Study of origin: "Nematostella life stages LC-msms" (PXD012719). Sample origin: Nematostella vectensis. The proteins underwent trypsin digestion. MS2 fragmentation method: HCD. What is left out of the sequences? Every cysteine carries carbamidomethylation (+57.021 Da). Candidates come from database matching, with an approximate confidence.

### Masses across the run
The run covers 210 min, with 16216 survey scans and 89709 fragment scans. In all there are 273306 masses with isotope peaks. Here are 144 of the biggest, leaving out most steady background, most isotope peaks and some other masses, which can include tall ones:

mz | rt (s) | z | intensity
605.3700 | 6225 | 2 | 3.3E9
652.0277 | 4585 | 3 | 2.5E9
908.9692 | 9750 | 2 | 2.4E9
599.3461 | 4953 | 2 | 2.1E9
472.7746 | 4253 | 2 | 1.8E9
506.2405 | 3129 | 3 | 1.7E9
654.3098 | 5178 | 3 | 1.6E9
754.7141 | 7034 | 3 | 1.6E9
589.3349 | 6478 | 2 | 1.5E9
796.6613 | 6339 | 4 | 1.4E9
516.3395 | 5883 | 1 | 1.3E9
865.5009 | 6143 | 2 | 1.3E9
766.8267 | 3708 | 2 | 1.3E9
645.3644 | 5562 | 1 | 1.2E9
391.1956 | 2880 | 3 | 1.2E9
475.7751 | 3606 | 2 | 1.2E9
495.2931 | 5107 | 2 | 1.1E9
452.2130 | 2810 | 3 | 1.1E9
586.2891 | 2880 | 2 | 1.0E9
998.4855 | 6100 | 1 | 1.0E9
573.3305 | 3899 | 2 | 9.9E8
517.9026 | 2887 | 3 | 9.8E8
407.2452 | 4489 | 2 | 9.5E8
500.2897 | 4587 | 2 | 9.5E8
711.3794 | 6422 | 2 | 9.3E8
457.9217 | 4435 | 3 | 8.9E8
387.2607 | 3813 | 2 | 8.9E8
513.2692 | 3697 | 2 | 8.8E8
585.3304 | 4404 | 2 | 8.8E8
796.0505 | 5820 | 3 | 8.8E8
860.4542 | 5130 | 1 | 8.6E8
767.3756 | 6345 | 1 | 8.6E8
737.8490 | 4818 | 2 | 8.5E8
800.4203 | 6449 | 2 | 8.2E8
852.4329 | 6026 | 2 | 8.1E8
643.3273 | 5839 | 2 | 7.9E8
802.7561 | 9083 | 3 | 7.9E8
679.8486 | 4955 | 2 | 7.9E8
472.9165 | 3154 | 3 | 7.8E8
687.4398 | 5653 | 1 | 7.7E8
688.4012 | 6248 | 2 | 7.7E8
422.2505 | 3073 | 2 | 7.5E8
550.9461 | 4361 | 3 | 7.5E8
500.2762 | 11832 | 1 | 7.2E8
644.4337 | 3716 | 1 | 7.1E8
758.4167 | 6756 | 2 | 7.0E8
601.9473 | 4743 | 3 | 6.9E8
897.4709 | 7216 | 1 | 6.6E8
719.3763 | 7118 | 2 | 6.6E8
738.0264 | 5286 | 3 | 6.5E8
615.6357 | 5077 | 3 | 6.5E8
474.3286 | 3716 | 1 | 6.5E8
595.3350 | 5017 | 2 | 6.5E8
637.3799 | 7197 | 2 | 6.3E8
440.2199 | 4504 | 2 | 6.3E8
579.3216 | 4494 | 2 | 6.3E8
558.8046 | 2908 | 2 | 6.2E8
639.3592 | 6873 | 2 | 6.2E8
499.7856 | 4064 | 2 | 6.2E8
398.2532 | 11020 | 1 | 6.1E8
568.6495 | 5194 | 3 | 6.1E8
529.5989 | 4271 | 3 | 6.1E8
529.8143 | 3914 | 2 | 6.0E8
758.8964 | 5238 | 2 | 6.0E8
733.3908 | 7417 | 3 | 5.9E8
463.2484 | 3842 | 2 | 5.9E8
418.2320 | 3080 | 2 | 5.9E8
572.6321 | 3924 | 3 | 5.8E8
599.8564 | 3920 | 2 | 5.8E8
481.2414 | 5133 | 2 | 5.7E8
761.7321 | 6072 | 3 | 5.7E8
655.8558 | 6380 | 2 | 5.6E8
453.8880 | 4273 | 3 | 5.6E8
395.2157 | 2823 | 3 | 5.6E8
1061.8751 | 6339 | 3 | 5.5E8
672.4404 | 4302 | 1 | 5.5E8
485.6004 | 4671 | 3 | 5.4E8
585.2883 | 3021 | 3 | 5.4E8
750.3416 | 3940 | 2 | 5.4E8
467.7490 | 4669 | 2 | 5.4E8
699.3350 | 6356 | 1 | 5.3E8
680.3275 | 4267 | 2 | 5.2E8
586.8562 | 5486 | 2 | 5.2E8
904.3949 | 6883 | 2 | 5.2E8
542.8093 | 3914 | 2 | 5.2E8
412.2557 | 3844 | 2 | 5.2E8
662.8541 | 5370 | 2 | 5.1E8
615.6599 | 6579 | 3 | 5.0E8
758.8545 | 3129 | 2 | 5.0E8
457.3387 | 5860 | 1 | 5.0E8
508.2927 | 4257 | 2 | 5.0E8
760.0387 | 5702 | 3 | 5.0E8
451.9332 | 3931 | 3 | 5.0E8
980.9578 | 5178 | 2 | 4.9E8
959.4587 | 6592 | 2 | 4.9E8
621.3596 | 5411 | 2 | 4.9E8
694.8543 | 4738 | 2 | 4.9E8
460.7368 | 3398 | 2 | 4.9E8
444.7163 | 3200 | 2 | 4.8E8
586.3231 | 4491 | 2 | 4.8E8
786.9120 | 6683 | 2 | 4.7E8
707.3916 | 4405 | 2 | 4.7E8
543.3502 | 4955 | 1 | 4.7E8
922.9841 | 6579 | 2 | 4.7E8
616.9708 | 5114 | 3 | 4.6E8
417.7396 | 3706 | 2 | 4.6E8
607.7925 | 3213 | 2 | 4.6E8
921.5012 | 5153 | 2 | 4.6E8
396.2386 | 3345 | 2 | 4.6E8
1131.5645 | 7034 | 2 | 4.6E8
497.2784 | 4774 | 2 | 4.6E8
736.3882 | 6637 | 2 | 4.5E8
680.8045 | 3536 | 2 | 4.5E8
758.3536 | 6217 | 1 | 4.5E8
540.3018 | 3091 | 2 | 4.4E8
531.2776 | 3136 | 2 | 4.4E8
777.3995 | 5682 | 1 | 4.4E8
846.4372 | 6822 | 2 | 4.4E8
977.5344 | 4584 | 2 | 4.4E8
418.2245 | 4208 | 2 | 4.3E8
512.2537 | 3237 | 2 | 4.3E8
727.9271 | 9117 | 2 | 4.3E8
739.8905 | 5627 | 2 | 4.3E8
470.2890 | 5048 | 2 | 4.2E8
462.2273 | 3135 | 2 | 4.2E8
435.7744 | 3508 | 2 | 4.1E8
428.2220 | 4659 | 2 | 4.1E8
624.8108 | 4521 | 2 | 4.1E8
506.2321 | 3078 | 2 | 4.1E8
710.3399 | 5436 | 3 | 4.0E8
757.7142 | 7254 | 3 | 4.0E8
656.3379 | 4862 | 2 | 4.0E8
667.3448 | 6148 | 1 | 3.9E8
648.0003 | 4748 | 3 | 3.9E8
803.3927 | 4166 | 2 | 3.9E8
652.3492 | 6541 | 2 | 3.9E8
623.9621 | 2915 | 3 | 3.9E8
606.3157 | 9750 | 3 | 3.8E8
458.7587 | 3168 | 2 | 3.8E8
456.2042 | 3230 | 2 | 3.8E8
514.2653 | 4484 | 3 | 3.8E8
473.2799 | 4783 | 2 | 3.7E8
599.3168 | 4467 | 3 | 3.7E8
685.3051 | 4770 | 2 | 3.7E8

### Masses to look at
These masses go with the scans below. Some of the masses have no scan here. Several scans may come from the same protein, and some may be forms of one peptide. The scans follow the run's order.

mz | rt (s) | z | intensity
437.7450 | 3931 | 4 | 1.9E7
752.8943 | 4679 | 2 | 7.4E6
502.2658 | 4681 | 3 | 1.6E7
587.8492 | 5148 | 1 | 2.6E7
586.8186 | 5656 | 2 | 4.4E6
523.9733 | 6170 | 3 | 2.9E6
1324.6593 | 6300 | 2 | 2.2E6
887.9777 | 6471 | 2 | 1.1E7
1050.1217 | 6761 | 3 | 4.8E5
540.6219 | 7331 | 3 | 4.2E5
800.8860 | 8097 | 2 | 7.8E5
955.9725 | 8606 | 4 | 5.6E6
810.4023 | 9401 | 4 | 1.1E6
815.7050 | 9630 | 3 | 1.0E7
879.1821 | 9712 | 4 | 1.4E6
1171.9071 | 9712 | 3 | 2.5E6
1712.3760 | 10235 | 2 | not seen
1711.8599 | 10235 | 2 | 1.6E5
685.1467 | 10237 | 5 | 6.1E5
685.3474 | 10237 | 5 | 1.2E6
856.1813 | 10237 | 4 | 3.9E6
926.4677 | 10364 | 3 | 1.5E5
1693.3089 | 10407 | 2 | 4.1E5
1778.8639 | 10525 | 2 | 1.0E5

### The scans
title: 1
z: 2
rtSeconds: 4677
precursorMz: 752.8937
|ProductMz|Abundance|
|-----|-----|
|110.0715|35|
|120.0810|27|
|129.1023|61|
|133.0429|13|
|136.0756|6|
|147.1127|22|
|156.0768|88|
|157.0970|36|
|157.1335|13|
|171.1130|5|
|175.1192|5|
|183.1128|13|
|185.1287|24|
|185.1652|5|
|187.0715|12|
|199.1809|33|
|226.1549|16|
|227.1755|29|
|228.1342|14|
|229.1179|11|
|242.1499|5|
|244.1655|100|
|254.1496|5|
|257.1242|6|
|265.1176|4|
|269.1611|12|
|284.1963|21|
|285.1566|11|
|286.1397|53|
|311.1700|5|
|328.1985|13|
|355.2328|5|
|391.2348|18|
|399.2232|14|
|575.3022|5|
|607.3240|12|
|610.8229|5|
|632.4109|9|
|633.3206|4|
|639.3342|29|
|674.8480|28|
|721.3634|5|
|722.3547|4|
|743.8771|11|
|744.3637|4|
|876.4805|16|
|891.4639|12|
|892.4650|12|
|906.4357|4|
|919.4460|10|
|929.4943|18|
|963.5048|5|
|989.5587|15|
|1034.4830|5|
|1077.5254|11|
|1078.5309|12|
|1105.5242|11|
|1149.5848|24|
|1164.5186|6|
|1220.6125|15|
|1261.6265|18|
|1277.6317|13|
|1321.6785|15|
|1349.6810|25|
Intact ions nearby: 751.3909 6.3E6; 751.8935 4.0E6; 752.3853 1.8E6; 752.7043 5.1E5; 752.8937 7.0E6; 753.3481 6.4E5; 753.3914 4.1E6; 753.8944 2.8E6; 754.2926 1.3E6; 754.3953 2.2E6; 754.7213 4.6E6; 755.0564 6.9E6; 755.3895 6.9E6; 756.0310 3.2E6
Peak assignments: 120.08 [imm F]; 129.10 [a2]; 133.04 [imm C(cam)]; 147.11 [y1]; 157.10 [b2]; 171.11 [VA internal]; 226.15 [y2-H2O]; 228.13 [b3]; 244.17 [y2]; 285.16 [b4]; 391.23 [y3]; 575.30 [y9²⁺]; 610.82 [y10²⁺]; 632.41 [y5]; 639.33 [y11²⁺]; 674.85 [y12²⁺]; 743.88 [precursor-H2O²⁺]; 876.48 [y7]; 989.56 [y8]; 1149.58 [y9]; 1261.63 [b12]
Top candidate: GVAGACLEDKLFPK (0.99)

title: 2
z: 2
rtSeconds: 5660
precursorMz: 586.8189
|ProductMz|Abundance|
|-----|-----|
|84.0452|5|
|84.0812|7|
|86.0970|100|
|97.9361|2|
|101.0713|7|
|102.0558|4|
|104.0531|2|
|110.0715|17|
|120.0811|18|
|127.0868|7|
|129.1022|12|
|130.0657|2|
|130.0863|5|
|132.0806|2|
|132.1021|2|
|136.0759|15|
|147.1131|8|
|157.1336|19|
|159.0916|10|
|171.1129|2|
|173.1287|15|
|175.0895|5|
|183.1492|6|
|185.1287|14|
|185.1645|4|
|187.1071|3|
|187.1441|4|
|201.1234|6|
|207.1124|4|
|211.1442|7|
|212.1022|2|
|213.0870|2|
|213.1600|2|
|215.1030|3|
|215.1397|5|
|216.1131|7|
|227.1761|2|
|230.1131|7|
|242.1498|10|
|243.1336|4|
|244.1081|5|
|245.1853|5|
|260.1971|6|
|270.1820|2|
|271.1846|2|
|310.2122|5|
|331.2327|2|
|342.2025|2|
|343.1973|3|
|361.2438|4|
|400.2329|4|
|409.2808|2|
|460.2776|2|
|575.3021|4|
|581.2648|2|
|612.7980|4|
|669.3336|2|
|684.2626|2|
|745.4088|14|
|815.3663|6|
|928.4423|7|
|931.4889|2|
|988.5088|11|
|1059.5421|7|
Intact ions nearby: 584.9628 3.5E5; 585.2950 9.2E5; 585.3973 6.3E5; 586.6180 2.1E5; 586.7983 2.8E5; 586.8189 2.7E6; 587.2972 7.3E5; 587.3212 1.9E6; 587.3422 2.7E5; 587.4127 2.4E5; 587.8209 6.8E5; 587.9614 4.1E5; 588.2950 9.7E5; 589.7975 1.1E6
Peak assignments: 84.05 [imm E-H2O]; 84.08 [imm K-NH3]; 86.10 [imm L/I]; 102.06 [imm E]; 129.10 [y1-H2O]; 130.09 [y1-NH3]; 147.11 [y1]; 157.13 [a2]; 159.09 [imm W]; 171.11 [GL internal]; 185.13 [b2]; 216.11 [GW-CO internal]; 242.15 [b3]; 244.11 [GW internal]; 260.20 [y2]; 331.23 [y3]; 460.28 [y4]; 575.30 [y5]; 745.41 [y7]; 931.49 [y8]; 988.51 [y9]; 1059.54 [y10]
Top candidate: IAGWGLDEALK (0.99)

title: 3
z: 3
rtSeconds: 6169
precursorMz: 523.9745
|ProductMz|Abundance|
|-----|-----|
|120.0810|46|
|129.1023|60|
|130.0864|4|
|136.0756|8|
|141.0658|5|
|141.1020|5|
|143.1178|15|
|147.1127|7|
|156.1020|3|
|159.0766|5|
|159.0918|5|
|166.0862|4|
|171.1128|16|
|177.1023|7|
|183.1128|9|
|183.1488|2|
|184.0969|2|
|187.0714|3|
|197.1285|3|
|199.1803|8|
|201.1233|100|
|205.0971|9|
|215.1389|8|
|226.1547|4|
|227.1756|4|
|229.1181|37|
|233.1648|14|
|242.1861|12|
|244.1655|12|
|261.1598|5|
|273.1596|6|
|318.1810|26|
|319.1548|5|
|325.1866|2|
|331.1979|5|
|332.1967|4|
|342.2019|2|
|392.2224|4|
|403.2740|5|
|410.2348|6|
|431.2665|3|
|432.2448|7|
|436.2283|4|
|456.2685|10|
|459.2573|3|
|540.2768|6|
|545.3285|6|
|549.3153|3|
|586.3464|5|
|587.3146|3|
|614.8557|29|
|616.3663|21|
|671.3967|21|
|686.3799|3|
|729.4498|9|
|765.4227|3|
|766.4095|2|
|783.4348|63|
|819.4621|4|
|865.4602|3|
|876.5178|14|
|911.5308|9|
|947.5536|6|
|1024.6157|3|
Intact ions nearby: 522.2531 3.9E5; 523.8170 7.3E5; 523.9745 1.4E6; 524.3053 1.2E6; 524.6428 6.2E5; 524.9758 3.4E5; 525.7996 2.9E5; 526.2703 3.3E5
Peak assignments: 120.08 [imm F]; 129.10 [y1-H2O]; 130.09 [y1-NH3]; 143.12 [LG-CO internal]; 147.11 [y1]; 171.11 [LG internal]; 177.10 [GF-CO internal]; 197.13 [PV internal]; 199.18 [LL-CO internal]; 201.12 [a2]; 205.10 [GF internal]; 226.15 [y2-H2O]; 227.18 [LL internal]; 229.12 [b2]; 233.16 [FL-CO internal]; 242.19 [LK internal]; 244.17 [y2]; 261.16 [FL internal]; 318.18 [LGF internal]; 325.19 [PVQ internal]; 331.20 [y3]; 342.20 [b3]; 392.22 [y7²⁺]; 431.27 [LLGF internal]; 456.27 [y8²⁺]; 459.26 [y4]; 540.28 [PVQQS internal]; 586.35 [y10²⁺]; 587.31 [y5]; 614.86 [y11²⁺]; 671.40 [y12²⁺]; 686.38 [y6]; 765.42 [y7-H2O]; 766.41 [y7-NH3]; 783.43 [y7]; 911.53 [y8]; 1024.62 [y9]
Top candidate: DLLGFLKPVQQSPK (0.90)

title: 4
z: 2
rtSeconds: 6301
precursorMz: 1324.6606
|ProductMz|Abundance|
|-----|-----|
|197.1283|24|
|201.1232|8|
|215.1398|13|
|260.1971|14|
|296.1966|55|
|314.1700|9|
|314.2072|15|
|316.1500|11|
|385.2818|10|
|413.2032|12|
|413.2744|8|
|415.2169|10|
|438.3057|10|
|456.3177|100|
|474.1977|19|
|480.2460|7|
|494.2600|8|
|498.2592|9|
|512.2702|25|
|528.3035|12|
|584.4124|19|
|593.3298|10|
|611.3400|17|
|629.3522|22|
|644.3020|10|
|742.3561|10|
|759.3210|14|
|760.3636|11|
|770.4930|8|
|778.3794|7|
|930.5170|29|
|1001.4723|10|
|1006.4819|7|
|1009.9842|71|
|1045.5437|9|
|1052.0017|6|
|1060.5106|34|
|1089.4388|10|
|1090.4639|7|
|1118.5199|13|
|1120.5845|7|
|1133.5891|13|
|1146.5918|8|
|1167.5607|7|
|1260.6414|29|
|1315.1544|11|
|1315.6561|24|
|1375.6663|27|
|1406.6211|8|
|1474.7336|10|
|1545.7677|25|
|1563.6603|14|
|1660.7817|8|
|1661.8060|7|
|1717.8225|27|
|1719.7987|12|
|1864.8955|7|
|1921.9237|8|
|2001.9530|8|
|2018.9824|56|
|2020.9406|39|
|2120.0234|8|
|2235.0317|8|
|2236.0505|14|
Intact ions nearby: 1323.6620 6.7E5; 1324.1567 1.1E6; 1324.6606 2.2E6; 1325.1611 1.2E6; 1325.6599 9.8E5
Peak assignments: no ion series assigned
Top candidate: no confident match

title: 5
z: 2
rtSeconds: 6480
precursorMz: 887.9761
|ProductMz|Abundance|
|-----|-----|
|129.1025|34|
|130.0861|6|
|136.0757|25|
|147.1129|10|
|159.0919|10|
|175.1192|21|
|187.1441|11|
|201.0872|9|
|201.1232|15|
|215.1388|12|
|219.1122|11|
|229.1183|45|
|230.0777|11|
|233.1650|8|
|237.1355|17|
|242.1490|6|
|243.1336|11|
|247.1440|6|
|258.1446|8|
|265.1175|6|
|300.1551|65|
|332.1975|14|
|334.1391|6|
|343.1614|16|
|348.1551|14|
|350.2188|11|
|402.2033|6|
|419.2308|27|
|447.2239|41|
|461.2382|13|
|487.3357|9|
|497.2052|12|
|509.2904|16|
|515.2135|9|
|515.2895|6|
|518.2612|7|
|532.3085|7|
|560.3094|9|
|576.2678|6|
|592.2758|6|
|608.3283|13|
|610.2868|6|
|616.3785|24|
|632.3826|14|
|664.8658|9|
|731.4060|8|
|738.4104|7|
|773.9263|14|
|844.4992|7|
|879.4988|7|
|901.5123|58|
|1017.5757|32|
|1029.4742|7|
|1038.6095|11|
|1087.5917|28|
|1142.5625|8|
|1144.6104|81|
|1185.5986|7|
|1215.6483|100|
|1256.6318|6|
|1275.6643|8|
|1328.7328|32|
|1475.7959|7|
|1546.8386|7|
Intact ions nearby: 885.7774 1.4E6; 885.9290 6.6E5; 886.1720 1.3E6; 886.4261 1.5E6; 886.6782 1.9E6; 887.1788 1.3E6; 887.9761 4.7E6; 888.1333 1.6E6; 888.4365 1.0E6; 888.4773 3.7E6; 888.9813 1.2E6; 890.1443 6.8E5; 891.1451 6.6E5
Peak assignments: 159.09 [imm W]; 175.12 [y1]; 201.09 [EA internal]; 201.12 [a2]; 219.11 [AF internal]; 229.12 [b2]; 242.15 [IAG internal]; 300.16 [b3]; 332.20 [AFI internal]; 348.16 [EAF internal]; 419.23 [a4]; 447.22 [b4]; 461.24 [EAFI internal]; 487.34 [y4]; 560.31 [b5]; 608.33 [y11²⁺]; 616.38 [y5]; 664.87 [y12²⁺]; 731.41 [y6]; 738.41 [y13²⁺]; 773.93 [y14²⁺]; 901.51 [y8]; 1087.59 [y9]; 1144.61 [y10]; 1215.65 [y11]; 1328.73 [y12]; 1475.80 [y13]; 1546.84 [y14]
Top candidate: VEAFIAGWGLDEALKR (0.99)

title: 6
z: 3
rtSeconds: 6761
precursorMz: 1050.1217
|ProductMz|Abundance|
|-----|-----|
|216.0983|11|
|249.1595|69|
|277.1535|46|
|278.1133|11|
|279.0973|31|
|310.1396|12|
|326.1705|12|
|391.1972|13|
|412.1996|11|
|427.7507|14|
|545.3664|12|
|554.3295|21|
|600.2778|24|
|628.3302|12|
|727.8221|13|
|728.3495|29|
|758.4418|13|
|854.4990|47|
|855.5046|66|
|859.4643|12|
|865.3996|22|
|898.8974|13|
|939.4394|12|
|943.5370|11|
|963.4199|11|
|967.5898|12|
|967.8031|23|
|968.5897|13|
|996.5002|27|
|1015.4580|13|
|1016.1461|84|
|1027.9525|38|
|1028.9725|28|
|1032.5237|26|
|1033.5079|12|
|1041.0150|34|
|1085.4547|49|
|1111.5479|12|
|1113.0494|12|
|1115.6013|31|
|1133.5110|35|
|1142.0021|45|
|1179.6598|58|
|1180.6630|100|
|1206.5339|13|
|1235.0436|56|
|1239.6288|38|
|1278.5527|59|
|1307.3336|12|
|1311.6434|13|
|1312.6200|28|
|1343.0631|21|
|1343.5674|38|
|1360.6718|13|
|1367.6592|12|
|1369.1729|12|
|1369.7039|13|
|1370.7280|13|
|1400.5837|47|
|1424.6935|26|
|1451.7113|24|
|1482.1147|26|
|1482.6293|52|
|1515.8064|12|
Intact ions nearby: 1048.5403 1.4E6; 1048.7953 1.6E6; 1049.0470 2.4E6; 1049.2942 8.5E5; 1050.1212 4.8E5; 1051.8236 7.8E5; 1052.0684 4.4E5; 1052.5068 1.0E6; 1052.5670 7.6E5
Peak assignments: 727.82 [y10²⁺]; 898.90 [y13²⁺]; 939.44 [y6]; 963.42 [y14²⁺]; 1027.95 [y15²⁺]; 1085.45 [y16²⁺]; 1142.00 [y17²⁺]; 1206.53 [y18²⁺]; 1235.04 [y19²⁺]; 1278.55 [y20²⁺]; 1343.06 [y21²⁺]; 1343.57 [y21²⁺ iso1]; 1400.58 [y22²⁺]; 1482.11 [y23²⁺]; 1482.63 [y23²⁺ iso1]
Top candidate: AIYDESGEIDEENIDEDRDWTQYWR at M+1 (0.99)

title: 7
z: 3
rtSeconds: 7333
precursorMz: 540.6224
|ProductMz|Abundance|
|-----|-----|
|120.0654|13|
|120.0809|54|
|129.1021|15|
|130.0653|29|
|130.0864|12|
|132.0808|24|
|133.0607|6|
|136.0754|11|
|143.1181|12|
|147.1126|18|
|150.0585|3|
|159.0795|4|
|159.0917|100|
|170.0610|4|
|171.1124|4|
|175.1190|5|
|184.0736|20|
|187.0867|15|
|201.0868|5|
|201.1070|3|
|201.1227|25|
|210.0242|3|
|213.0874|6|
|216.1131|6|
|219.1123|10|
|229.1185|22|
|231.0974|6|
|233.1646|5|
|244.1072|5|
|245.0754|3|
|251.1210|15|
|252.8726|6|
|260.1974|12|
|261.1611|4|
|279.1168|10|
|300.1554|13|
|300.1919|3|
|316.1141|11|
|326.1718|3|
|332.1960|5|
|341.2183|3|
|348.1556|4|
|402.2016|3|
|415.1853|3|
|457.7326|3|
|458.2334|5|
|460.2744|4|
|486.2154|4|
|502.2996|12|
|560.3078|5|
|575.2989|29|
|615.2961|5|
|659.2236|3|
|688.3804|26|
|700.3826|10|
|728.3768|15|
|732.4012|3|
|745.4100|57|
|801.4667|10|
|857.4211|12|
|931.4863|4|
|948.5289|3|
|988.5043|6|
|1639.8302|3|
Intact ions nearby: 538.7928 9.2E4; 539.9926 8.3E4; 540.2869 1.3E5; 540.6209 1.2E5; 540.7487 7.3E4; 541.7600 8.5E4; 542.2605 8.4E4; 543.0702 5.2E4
Peak assignments: 120.08 [imm F]; 129.10 [y1-H2O]; 130.09 [y1-NH3]; 143.12 [GL-CO internal]; 147.11 [y1]; 159.09 [imm W]; 171.11 [GL internal]; 201.09 [EA internal]; 201.12 [a2]; 216.11 [GW-CO internal]; 219.11 [AF internal]; 229.12 [b2]; 233.16 [FI-CO internal]; 244.11 [GW internal]; 245.08 [DE internal]; 260.20 [y2]; 261.16 [FI internal]; 300.16 [b3]; 316.11 [DEA internal]; 332.20 [AFI internal]; 348.16 [EAF internal]; 415.19 [GLDE internal]; 457.73 [y8-NH3²⁺]; 458.23 [y8-NH3²⁺ iso1]; 460.27 [y4]; 560.31 [b5]; 575.30 [y5]; 688.38 [y6]; 728.38 [y7-NH3]; 745.41 [y7]; 931.49 [y8]; 988.50 [y9]
Top candidate: VEAFIAGWGLDEALK at M+1 (0.99)

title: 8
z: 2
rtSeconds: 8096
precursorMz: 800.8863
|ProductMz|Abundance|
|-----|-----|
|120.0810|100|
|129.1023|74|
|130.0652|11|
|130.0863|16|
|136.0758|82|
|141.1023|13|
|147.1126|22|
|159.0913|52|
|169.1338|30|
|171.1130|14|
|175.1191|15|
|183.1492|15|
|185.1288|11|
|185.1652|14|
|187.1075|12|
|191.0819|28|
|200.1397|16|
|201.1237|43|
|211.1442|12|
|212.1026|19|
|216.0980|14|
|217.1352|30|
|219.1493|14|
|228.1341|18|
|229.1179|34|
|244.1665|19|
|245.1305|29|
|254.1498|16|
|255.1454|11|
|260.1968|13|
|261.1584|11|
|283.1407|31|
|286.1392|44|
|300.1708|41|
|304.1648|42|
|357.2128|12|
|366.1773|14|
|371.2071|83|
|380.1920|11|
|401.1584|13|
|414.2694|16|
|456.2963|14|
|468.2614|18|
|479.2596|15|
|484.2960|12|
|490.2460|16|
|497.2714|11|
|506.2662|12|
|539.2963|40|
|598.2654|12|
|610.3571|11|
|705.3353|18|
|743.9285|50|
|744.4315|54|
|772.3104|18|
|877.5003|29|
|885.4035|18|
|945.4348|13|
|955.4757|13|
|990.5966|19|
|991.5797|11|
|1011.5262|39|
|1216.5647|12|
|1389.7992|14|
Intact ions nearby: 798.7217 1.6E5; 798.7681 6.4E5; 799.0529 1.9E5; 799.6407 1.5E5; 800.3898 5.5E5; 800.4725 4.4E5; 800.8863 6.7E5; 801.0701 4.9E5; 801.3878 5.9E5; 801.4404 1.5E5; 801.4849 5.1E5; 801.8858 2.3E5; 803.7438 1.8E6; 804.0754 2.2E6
Peak assignments: 159.09 [imm W]; 201.12 [a2]; 229.12 [b2]; 286.14 [b3]; 401.16 [y3]; 772.31 [y6]; 885.40 [y7]; 1216.56 [y10]
Top candidate: DLGVSMIIWANHNM (0.70)

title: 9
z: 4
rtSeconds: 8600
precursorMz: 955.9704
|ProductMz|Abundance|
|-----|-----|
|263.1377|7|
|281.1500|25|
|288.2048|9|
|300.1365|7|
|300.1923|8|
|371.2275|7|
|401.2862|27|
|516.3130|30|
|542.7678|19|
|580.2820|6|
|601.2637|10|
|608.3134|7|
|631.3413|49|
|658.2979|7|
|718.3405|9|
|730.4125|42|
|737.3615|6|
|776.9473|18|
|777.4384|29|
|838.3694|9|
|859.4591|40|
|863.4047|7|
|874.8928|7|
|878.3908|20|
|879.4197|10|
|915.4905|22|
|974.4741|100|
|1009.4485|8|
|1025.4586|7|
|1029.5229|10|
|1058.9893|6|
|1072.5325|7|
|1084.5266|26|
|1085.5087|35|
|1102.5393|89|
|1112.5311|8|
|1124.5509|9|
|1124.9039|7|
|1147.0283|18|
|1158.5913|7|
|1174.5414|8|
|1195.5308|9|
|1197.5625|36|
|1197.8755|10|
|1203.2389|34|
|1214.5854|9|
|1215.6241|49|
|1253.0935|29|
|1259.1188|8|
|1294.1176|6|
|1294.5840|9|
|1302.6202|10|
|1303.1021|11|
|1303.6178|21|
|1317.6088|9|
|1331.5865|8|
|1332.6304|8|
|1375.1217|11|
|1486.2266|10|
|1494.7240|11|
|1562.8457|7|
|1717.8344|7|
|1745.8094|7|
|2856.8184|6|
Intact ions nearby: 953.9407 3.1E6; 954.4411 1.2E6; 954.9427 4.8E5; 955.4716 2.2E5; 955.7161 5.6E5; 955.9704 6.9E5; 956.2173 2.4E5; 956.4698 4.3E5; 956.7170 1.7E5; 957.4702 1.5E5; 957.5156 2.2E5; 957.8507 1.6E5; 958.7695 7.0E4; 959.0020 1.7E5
Peak assignments: no ion series assigned
Top candidate: no peptide assigned

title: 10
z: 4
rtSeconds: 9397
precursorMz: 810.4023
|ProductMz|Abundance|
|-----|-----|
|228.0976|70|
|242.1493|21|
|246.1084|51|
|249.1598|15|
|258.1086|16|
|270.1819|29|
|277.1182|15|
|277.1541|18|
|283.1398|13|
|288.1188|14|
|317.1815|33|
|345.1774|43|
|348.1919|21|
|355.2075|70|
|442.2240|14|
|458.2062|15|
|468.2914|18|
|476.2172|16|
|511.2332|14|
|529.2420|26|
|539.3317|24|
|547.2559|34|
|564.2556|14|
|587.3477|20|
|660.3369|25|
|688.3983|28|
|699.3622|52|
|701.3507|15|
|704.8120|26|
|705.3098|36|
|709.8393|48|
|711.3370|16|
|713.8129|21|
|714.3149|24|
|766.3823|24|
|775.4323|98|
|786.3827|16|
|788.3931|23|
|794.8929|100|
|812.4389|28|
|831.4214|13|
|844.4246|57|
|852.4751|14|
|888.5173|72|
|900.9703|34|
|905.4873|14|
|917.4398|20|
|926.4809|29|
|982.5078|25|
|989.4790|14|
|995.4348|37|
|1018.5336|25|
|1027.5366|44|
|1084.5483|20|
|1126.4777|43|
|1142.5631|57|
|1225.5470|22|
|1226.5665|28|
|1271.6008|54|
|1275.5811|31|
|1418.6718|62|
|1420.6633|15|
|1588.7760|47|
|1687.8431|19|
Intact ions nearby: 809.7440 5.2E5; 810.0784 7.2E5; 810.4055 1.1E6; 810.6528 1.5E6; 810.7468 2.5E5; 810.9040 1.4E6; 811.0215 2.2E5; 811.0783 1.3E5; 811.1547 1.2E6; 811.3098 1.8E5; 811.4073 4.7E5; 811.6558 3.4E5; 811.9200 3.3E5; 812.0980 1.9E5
Peak assignments: 228.10 [b3-H2O]; 242.15 [LQ internal]; 246.11 [b3]; 249.16 [YL-CO internal]; 258.11 [QE internal]; 270.18 [LVG internal]; 277.12 [FE internal]; 277.15 [YL internal]; 288.12 [EAS internal]; 317.18 [a4]; 345.18 [b4]; 348.19 [AYL internal]; 355.21 [y3]; 458.21 [b5-H2O]; 468.29 [y4]; 476.22 [b5]; 529.24 [b6-H2O]; 539.33 [y5]; 547.26 [b6]; 660.34 [b7]; 699.36 [y6]; 709.84 [y12²⁺]; 766.38 [y13²⁺]; 786.38 [y14-NH3²⁺]; 788.39 [b8]; 794.89 [y14²⁺]; 812.44 [y7]; 844.42 [y15²⁺]; 900.97 [y16²⁺]; 917.44 [b9]; 926.48 [y8]; 982.51 [y17²⁺]; 1027.54 [y9]; 1142.56 [y10]; 1271.60 [y11]; 1275.58 [b13]; 1418.67 [y12]; 1588.78 [y14]; 1687.84 [y15]
Top candidate: SSAVMALQEASEAYLVGLFEDTNLCAIHAK (0.99)

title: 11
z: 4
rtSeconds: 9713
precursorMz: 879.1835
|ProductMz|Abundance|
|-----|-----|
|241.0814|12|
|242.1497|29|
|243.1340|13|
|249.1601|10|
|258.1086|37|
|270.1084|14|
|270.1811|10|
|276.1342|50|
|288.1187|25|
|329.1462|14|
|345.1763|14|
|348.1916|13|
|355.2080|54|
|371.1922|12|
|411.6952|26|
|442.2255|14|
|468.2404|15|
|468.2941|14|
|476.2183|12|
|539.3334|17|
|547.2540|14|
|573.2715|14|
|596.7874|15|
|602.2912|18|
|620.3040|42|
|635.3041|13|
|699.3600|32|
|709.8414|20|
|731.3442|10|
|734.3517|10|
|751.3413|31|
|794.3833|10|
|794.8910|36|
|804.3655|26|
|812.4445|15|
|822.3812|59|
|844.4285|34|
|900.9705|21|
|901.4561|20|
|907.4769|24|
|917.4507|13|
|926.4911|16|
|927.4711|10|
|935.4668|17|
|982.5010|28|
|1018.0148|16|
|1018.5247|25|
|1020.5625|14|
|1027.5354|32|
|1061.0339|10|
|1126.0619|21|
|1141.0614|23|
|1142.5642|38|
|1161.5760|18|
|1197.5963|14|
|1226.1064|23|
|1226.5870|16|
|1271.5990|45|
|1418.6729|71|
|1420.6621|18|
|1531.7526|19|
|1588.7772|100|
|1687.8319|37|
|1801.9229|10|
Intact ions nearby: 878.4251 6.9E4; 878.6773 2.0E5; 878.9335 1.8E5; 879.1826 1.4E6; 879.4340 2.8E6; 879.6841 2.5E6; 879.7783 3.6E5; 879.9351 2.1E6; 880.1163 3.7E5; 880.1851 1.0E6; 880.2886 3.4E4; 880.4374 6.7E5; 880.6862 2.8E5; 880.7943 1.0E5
Relative to scan 10, the neutral mass is about 275.12 Da heavier. Shared peaks include scan 10's y12, y12²⁺, y14, y14²⁺, y15, y15²⁺, y16²⁺ and y17²⁺. Shifted by that mass: that scan's b4 to 620.30 (b6 here), b5 to 751.34 (b7 here), b6 to 822.38 (b8 here), b7 to 935.47 (b9 here).
Peak assignments: 242.15 [LQ internal]; 258.11 [QE internal]; 270.11 [EAS-H2O internal]; 270.18 [LVG internal]; 276.13 [b2]; 288.12 [EAS internal]; 329.15 [QEA internal]; 345.18 [SSAV internal]; 348.19 [AYL internal]; 355.21 [y3]; 371.19 [LQE internal]; 468.29 [y4]; 539.33 [y5]; 602.29 [b6-H2O]; 620.30 [b6]; 699.36 [y6]; 709.84 [y12²⁺]; 751.34 [b7]; 794.38 [a8]; 794.89 [y14²⁺]; 804.37 [b8-H2O]; 812.44 [y7]; 822.38 [b8]; 844.43 [y15²⁺]; 900.97 [y16²⁺]; 907.48 [a9]; 917.45 [b9-H2O]; 926.49 [y8]; 935.47 [b9]; 982.50 [y17²⁺]; 1018.01 [y18²⁺]; 1018.52 [y18²⁺ iso1]; 1027.54 [y9]; 1126.06 [y20²⁺]; 1142.56 [y10]; 1161.58 [y21²⁺]; 1226.11 [y22²⁺]; 1271.60 [y11]; 1418.67 [y12]; 1531.75 [y13]; 1588.78 [y14]; 1687.83 [y15]
Top candidate: FQSSAVMALQEASEAYLVGLFEDTNLCAIHAK (0.99)

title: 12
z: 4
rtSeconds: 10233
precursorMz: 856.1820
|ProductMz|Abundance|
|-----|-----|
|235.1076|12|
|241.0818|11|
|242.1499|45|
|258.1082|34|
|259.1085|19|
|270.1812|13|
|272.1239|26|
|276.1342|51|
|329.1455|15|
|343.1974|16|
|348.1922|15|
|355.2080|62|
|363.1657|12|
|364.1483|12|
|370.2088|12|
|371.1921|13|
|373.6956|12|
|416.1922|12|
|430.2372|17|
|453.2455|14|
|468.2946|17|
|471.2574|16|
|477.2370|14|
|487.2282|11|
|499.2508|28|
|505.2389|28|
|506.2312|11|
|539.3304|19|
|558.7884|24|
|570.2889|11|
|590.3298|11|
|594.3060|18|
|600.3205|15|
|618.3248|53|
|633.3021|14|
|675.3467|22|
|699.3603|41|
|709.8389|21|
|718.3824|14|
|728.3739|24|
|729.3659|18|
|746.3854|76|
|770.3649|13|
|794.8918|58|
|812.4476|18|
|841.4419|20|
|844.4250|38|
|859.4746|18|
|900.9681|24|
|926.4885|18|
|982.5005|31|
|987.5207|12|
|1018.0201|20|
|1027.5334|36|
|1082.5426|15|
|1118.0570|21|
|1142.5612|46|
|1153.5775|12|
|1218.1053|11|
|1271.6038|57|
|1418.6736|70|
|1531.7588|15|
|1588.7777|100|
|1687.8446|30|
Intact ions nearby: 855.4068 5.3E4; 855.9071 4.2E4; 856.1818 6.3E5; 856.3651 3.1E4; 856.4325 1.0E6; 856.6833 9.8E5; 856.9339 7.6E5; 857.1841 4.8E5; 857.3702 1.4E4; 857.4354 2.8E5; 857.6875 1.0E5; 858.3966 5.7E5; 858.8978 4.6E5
Peak assignments: 235.11 [AY internal]; 242.15 [LQ internal]; 258.11 [QE internal]; 259.11 [b2-NH3]; 270.18 [LVG internal]; 272.12 [EAA internal]; 276.13 [b2]; 329.15 [QEA internal]; 343.20 [SAAI internal]; 348.19 [AYL internal]; 355.21 [y3]; 363.17 [b3]; 364.15 [EAY internal]; 370.21 [GALQ internal]; 371.19 [LQE internal]; 416.19 [b4-H2O]; 468.29 [y4]; 477.24 [EAYL internal]; 487.23 [b5-H2O]; 505.24 [b5]; 539.33 [y5]; 590.33 [a6]; 618.32 [b6]; 675.35 [b7]; 699.36 [y6]; 709.84 [y12²⁺]; 728.37 [b8-H2O]; 746.39 [b8]; 794.89 [y14²⁺]; 812.45 [y7]; 844.43 [y15²⁺]; 859.47 [b9]; 900.97 [y16²⁺]; 926.49 [y8]; 982.50 [y17²⁺]; 987.52 [b10]; 1018.02 [y18²⁺]; 1027.53 [y9]; 1082.54 [y19²⁺]; 1118.06 [y20²⁺]; 1142.56 [y10]; 1153.58 [y21²⁺]; 1218.11 [y22²⁺]; 1271.60 [y11]; 1418.67 [y12]; 1531.76 [y13]; 1588.78 [y14]; 1687.84 [y15]
Top candidate: FQSAAIGALQEAAEAYLVGLFEDTNLCAIHAK (0.99)

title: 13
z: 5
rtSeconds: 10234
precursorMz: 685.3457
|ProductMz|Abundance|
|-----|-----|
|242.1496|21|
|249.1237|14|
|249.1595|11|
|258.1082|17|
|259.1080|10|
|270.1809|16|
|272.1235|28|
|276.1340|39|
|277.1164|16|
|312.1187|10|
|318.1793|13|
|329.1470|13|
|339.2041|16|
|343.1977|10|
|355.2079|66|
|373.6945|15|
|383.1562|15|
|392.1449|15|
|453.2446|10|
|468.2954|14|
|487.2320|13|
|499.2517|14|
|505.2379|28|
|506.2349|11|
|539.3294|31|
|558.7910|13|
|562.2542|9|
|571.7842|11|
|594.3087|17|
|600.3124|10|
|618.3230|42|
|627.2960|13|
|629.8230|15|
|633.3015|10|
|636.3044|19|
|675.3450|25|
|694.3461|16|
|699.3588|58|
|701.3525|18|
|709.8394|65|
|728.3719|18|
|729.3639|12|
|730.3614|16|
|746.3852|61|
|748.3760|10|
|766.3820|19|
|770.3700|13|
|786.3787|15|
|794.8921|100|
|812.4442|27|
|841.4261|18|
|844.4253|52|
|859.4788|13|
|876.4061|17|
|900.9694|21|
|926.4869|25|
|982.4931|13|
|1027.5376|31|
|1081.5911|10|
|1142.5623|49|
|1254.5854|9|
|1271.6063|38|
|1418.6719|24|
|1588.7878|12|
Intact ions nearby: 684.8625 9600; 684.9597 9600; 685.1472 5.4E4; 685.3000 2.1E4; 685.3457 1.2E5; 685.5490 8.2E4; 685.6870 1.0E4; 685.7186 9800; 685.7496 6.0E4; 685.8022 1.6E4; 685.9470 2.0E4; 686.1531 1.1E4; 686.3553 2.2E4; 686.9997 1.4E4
Peak assignments: 242.15 [LQ internal]; 249.12 [FE-CO internal]; 258.11 [QE internal]; 259.11 [b2-NH3]; 270.18 [LVG internal]; 272.12 [EAA internal]; 276.13 [b2]; 277.12 [FE internal]; 318.18 [GLF internal]; 329.15 [QEA internal]; 343.20 [SAAI internal]; 355.21 [y3]; 392.14 [FED internal]; 468.30 [y4]; 487.23 [b5-H2O]; 505.24 [b5]; 539.33 [y5]; 571.78 [y10²⁺]; 600.31 [b6-H2O]; 618.32 [b6]; 627.30 [y11-H2O²⁺]; 636.30 [y11²⁺]; 675.35 [b7]; 699.36 [y6]; 709.84 [y12²⁺]; 728.37 [b8-H2O]; 746.39 [b8]; 766.38 [y13²⁺]; 786.38 [y14-NH3²⁺]; 794.89 [y14²⁺]; 812.44 [y7]; 844.43 [y15²⁺]; 900.97 [y16²⁺]; 926.49 [y8]; 982.49 [y17²⁺]; 1027.54 [y9]; 1142.56 [y10]; 1254.59 [y11-NH3]; 1271.61 [y11]; 1418.67 [y12]; 1588.79 [y14]
Top candidate: FQSAAIGALQEAAEAYLVGLFEDTNLCAIHAK at M+1 (0.98)

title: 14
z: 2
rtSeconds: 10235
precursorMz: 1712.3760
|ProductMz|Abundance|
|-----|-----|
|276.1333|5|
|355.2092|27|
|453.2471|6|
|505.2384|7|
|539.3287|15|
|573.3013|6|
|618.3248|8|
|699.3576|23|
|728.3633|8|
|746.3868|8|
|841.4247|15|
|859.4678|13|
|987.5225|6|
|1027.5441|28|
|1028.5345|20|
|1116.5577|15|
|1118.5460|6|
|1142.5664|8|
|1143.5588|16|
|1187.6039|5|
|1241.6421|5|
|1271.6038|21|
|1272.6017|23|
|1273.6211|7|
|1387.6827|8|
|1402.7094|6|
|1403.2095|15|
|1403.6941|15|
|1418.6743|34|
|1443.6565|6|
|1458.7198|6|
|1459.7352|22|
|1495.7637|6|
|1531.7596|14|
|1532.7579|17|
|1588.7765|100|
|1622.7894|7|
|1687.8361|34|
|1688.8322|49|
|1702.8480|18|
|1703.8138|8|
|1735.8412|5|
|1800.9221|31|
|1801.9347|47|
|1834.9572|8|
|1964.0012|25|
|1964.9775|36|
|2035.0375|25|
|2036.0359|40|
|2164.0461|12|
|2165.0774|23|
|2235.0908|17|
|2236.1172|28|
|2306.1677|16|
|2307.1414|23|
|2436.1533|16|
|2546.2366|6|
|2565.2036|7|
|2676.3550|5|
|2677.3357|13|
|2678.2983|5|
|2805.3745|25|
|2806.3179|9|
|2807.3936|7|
Peak assignments: 276.13 [b2]; 355.21 [y3]; 505.24 [b5]; 539.33 [y5]; 618.32 [b6]; 699.36 [y6]; 728.36 [b8-H2O]; 746.39 [b8]; 859.47 [b9]; 987.52 [b10]; 1027.54 [y9]; 1116.56 [b11]; 1142.57 [y10]; 1187.60 [b12]; 1271.60 [y11]; 1272.60 [y11 iso1]; 1273.62 [y23-NH3²⁺]; 1387.68 [b14]; 1402.71 [y26²⁺]; 1403.21 [y26²⁺ iso1]; 1418.67 [y12]; 1458.72 [b15]; 1459.74 [b15 iso1]; 1531.76 [y13]; 1532.76 [y13 iso1]; 1588.78 [y14]; 1687.84 [y15]; 1688.83 [y15 iso1]; 1702.85 [precursor-NH3²⁺]; 1800.92 [y16]; 1801.93 [y16 iso1]; 1964.00 [y17]; 2035.04 [y18]; 2036.04 [y18 iso1]; 2164.05 [y19]; 2235.09 [y20]; 2306.17 [y21]; 2546.24 [y23-NH3]; 2676.36 [y24]
Top candidate: FQSAAIGALQEAAEAYLVGLFEDTNLCAIHAK at M+2 (0.90)

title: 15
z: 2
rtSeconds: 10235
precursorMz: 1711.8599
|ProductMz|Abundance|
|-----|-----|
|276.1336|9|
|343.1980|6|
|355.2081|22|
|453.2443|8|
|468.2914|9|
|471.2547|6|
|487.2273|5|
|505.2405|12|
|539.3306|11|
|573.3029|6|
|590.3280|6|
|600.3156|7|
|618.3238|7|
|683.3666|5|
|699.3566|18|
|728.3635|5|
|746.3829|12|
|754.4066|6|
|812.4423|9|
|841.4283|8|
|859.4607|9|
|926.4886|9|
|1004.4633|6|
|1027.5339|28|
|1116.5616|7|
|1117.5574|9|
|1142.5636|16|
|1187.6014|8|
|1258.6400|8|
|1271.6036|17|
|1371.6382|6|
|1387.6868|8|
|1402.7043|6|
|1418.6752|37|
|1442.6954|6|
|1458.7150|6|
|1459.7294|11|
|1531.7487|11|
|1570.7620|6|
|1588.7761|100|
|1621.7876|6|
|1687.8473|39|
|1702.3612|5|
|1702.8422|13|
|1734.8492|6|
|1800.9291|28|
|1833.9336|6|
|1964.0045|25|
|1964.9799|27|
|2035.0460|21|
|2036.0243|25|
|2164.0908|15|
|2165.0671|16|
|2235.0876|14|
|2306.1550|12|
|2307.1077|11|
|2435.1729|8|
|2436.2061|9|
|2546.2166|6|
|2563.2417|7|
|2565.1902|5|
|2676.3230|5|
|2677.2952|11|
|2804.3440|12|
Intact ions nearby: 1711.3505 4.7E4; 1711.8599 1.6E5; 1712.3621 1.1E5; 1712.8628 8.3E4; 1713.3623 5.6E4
Peak assignments: 276.13 [b2]; 343.20 [SAAI internal]; 355.21 [y3]; 468.29 [y4]; 487.23 [b5-H2O]; 505.24 [b5]; 539.33 [y5]; 590.33 [a6]; 600.32 [b6-H2O]; 618.32 [b6]; 699.36 [y6]; 728.36 [b8-H2O]; 746.38 [b8]; 812.44 [y7]; 859.46 [b9]; 926.49 [y8]; 1027.53 [y9]; 1116.56 [b11]; 1117.56 [b11 iso1]; 1142.56 [y10]; 1187.60 [b12]; 1258.64 [b13]; 1271.60 [y11]; 1387.69 [b14]; 1402.70 [y26²⁺]; 1418.68 [y12]; 1458.72 [b15]; 1459.73 [b15 iso1]; 1531.75 [y13]; 1570.76 [y14-H2O]; 1588.78 [y14]; 1621.79 [b16]; 1687.85 [y15]; 1702.36 [precursor-H2O²⁺]; 1702.84 [precursor-NH3²⁺]; 1734.85 [b17]; 1800.93 [y16]; 1833.93 [b18]; 1964.00 [y17]; 2035.05 [y18]; 2164.09 [y19]; 2235.09 [y20]; 2306.16 [y21]; 2435.17 [y22]; 2546.22 [y23-NH3]; 2563.24 [y23]; 2676.32 [y24]; 2804.34 [y26]
Top candidate: FQSAAIGALQEAAEAYLVGLFEDTNLCAIHAK at M+1 (0.99)

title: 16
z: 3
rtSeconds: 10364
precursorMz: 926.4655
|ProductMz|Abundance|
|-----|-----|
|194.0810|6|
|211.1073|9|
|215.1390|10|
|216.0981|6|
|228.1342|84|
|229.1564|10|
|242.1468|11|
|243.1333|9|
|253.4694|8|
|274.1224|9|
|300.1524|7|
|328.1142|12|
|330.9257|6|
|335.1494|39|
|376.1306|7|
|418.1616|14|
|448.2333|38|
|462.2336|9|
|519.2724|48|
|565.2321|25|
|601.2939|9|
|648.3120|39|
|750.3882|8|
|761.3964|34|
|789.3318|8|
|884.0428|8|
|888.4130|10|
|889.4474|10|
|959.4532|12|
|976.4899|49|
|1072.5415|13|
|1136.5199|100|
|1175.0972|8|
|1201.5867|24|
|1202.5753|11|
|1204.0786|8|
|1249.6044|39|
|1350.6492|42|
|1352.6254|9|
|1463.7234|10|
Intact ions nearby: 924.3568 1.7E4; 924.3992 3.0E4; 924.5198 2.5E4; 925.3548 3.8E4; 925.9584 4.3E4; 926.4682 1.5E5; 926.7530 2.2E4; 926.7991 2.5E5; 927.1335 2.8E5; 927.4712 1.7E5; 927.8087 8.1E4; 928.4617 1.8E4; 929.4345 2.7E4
Peak assignments: 211.11 [b2-NH3]; 215.14 [LT internal]; 216.10 [SQ internal]; 228.13 [b2]; 243.13 [LE internal]; 274.12 [LC internal]; 328.11 [PDD internal]; 335.15 [y2]; 376.13 [CSQ internal]; 448.23 [y3]; 462.23 [b4]; 519.27 [y4]; 648.31 [y5]; 761.40 [y6]; 789.33 [b7]; 888.41 [b8]; 889.45 [y7]; 959.45 [b9]; 976.49 [y8]; 1072.54 [b10]; 1136.52 [y9]; 1201.59 [b11]; 1249.60 [y10]; 1350.65 [y11]; 1463.72 [y12]
Top candidate: VQFSPDDVALELLTLCSQLEALCR (0.99)

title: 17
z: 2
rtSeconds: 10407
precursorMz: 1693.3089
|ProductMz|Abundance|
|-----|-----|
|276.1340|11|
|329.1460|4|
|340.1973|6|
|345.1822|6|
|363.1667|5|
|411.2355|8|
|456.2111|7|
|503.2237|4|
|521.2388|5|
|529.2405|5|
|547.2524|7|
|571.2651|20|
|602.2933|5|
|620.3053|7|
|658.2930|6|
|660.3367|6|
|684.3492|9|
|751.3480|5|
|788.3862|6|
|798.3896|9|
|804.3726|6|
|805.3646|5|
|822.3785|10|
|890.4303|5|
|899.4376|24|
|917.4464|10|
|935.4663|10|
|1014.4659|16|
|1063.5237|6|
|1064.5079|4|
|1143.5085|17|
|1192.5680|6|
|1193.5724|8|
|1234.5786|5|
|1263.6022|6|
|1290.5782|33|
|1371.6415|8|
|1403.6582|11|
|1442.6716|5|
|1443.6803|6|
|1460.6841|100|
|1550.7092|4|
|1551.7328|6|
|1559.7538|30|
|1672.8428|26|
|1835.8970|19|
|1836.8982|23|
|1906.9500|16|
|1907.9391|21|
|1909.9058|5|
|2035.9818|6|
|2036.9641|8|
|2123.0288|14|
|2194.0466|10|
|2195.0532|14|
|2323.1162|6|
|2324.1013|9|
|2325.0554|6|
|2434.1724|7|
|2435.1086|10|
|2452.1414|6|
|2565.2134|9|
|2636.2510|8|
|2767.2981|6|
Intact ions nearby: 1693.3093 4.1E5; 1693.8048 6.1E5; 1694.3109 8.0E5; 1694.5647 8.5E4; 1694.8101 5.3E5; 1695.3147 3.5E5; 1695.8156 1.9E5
Against scan 11, the neutral mass is about 128.10 Da lighter. Recurring here: that scan's b2, b6, b7, b8 and b9. Shifted by that mass: that scan's y4 to 340.20 (y3 here), y5 to 411.24 (y4 here), y6 to 571.27 (y5 here), y7 to 684.35 (y6 here), y8 to 798.39 (y7 here).
Peak assignments: 276.13 [b2]; 329.15 [QEA internal]; 340.20 [y3]; 363.17 [b3]; 411.24 [y4]; 503.22 [b5-H2O]; 521.24 [b5]; 571.27 [y5]; 602.29 [b6-H2O]; 620.31 [b6]; 684.35 [y6]; 751.35 [b7]; 798.39 [y7]; 804.37 [b8-H2O]; 822.38 [b8]; 899.44 [y8]; 917.45 [b9-H2O]; 935.47 [b9]; 1014.47 [y9]; 1063.52 [b10]; 1143.51 [y10]; 1192.57 [b11]; 1193.57 [b11 iso1]; 1263.60 [b12]; 1290.58 [y11]; 1403.66 [y12]; 1442.67 [y13-H2O]; 1443.68 [y13-H2O iso1]; 1460.68 [y13]; 1550.71 [b15]; 1559.75 [y14]; 1672.84 [y15]; 1835.90 [y16]; 1836.90 [y16 iso1]; 1906.95 [y17]; 1907.94 [y17 iso1]; 2035.98 [y18]; 2123.03 [y19]; 2194.05 [y20]; 2195.05 [y20 iso1]
Top candidate: FQSSAVMALQEASEAYLVGLFEDTNLCAIHA (0.99)

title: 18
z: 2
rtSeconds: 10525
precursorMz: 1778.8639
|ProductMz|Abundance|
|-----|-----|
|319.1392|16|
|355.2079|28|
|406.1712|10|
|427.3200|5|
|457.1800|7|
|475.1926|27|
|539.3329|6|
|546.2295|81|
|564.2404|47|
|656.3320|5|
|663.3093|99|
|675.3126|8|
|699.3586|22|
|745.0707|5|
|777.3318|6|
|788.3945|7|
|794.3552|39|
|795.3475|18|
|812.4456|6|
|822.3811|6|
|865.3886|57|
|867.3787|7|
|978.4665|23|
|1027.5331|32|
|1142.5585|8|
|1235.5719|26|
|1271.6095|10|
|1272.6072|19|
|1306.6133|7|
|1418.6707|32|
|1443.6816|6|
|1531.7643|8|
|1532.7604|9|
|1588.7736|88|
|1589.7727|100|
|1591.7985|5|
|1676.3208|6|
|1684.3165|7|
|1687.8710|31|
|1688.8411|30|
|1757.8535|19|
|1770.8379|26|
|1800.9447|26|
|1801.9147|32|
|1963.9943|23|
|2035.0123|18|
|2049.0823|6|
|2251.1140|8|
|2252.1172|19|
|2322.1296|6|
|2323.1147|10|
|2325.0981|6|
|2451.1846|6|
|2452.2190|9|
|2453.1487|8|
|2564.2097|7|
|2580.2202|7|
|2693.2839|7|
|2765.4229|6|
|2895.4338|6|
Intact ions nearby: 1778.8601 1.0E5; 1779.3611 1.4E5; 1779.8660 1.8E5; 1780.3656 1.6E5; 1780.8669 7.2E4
Against scan 11, the neutral mass is about 43.01 Da heavier. The peaks in common include that scan's y6, y7, y9, y10, y11, y12, y13 and y14. Moved by the same mass: scan 11's b2 to 319.14, b6 to 663.31, b7 to 794.36, b8 to 865.39, b9 to 978.47.
Peak assignments: 319.14 [b2]; 355.21 [y3]; 406.17 [b3]; 475.19 [b4-H2O]; 539.33 [y5]; 546.23 [b5-H2O]; 564.24 [b5]; 663.31 [b6]; 699.36 [y6]; 777.33 [b7-NH3]; 794.36 [b7]; 812.45 [y7]; 865.39 [b8]; 978.47 [b9]; 1027.53 [y9]; 1142.56 [y10]; 1235.57 [b11]; 1271.61 [y11]; 1306.61 [b12]; 1418.67 [y12]; 1531.76 [y13]; 1532.76 [y28²⁺]; 1588.77 [y14]; 1589.77 [y14 iso1]; 1800.94 [y16]; 1963.99 [y17]; 2035.01 [y18]; 2251.11 [y20]; 2252.12 [y20 iso1]; 2322.13 [y21]; 2323.11 [y21 iso1]; 2451.18 [y22]
Top candidate: [Carbamyl]-FQSSAVMALQEASEAYLVGLFEDTNLCAIHAK (0.90)

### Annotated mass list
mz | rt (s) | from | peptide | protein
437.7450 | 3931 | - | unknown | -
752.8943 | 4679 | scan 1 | GVAGACLEDKLFPK | phosphoenolpyruvate mutase (A7SG07)
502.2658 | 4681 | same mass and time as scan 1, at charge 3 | GVAGACLEDKLFPK | phosphoenolpyruvate mutase (A7SG07)
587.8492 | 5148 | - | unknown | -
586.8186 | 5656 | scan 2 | IAGWGLDEALK | phosphoenolpyruvate mutase (A7SG07)
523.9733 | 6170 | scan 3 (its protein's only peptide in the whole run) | DLLGFLKPVQQSPK | TLDc domain-containing protein (A7SQY4) (rests on one peptide)
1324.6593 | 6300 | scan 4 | unknown | -
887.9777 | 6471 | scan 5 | VEAFIAGWGLDEALKR | phosphoenolpyruvate mutase (A7SG07)
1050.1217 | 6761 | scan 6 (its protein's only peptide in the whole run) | AIYDESGEIDEENIDEDRDWTQYWR at M+1 | J domain-containing protein (A7S1H0) (rests on one peptide)
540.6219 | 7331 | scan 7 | VEAFIAGWGLDEALK at M+1 | phosphoenolpyruvate mutase (A7SG07)
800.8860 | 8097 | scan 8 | DLGVSMIIWANHNM (uncertain) | phosphoenolpyruvate mutase (A7SG07), if the peptide is right
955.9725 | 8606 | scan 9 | unknown | -
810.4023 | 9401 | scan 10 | SSAVMALQEASEAYLVGLFEDTNLCAIHAK | Core Histone H2A/H2B/H3 domain-containing protein (A7S708)
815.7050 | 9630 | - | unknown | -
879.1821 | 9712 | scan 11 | FQSSAVMALQEASEAYLVGLFEDTNLCAIHAK | Core Histone H2A/H2B/H3 domain-containing protein (A7S708)
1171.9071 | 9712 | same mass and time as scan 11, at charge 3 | FQSSAVMALQEASEAYLVGLFEDTNLCAIHAK | Core Histone H2A/H2B/H3 domain-containing protein (A7S708)
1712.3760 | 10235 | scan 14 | FQSAAIGALQEAAEAYLVGLFEDTNLCAIHAK at M+2 | a variant or close relative of Core Histone H2A/H2B/H3 domain-containing protein (A7S708)
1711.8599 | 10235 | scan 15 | FQSAAIGALQEAAEAYLVGLFEDTNLCAIHAK at M+1 | a variant or close relative of Core Histone H2A/H2B/H3 domain-containing protein (A7S708)
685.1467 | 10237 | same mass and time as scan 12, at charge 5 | FQSAAIGALQEAAEAYLVGLFEDTNLCAIHAK | a variant or close relative of Core Histone H2A/H2B/H3 domain-containing protein (A7S708)
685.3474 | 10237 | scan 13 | FQSAAIGALQEAAEAYLVGLFEDTNLCAIHAK at M+1 | a variant or close relative of Core Histone H2A/H2B/H3 domain-containing protein (A7S708)
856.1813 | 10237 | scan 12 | FQSAAIGALQEAAEAYLVGLFEDTNLCAIHAK | a variant or close relative of Core Histone H2A/H2B/H3 domain-containing protein (A7S708)
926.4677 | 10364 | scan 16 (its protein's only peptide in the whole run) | VQFSPDDVALELLTLCSQLEALCR | Uncharacterized protein (A7S8J3) (rests on one peptide)
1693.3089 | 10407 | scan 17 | FQSSAVMALQEASEAYLVGLFEDTNLCAIHA | Core Histone H2A/H2B/H3 domain-containing protein (A7S708)
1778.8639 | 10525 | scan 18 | [Carbamyl]-FQSSAVMALQEASEAYLVGLFEDTNLCAIHAK | Core Histone H2A/H2B/H3 domain-containing protein (A7S708)

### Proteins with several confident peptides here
- Scans 1, 2, 5 and 7: 4 peptides of phosphoenolpyruvate mutase (NEMVEDRAFT_v1g189422, A7SG07). These scans cover residues 94-107 and 147-162 of its 282 residues. Scan 8 may belong here too.
- Scans 10, 11, 12, 13, 14, 15, 17 and 18: 4 peptides of Core Histone H2A/H2B/H3 domain-containing protein (NEMVEDRAFT_v1g229551, A7S708) or of its close relatives.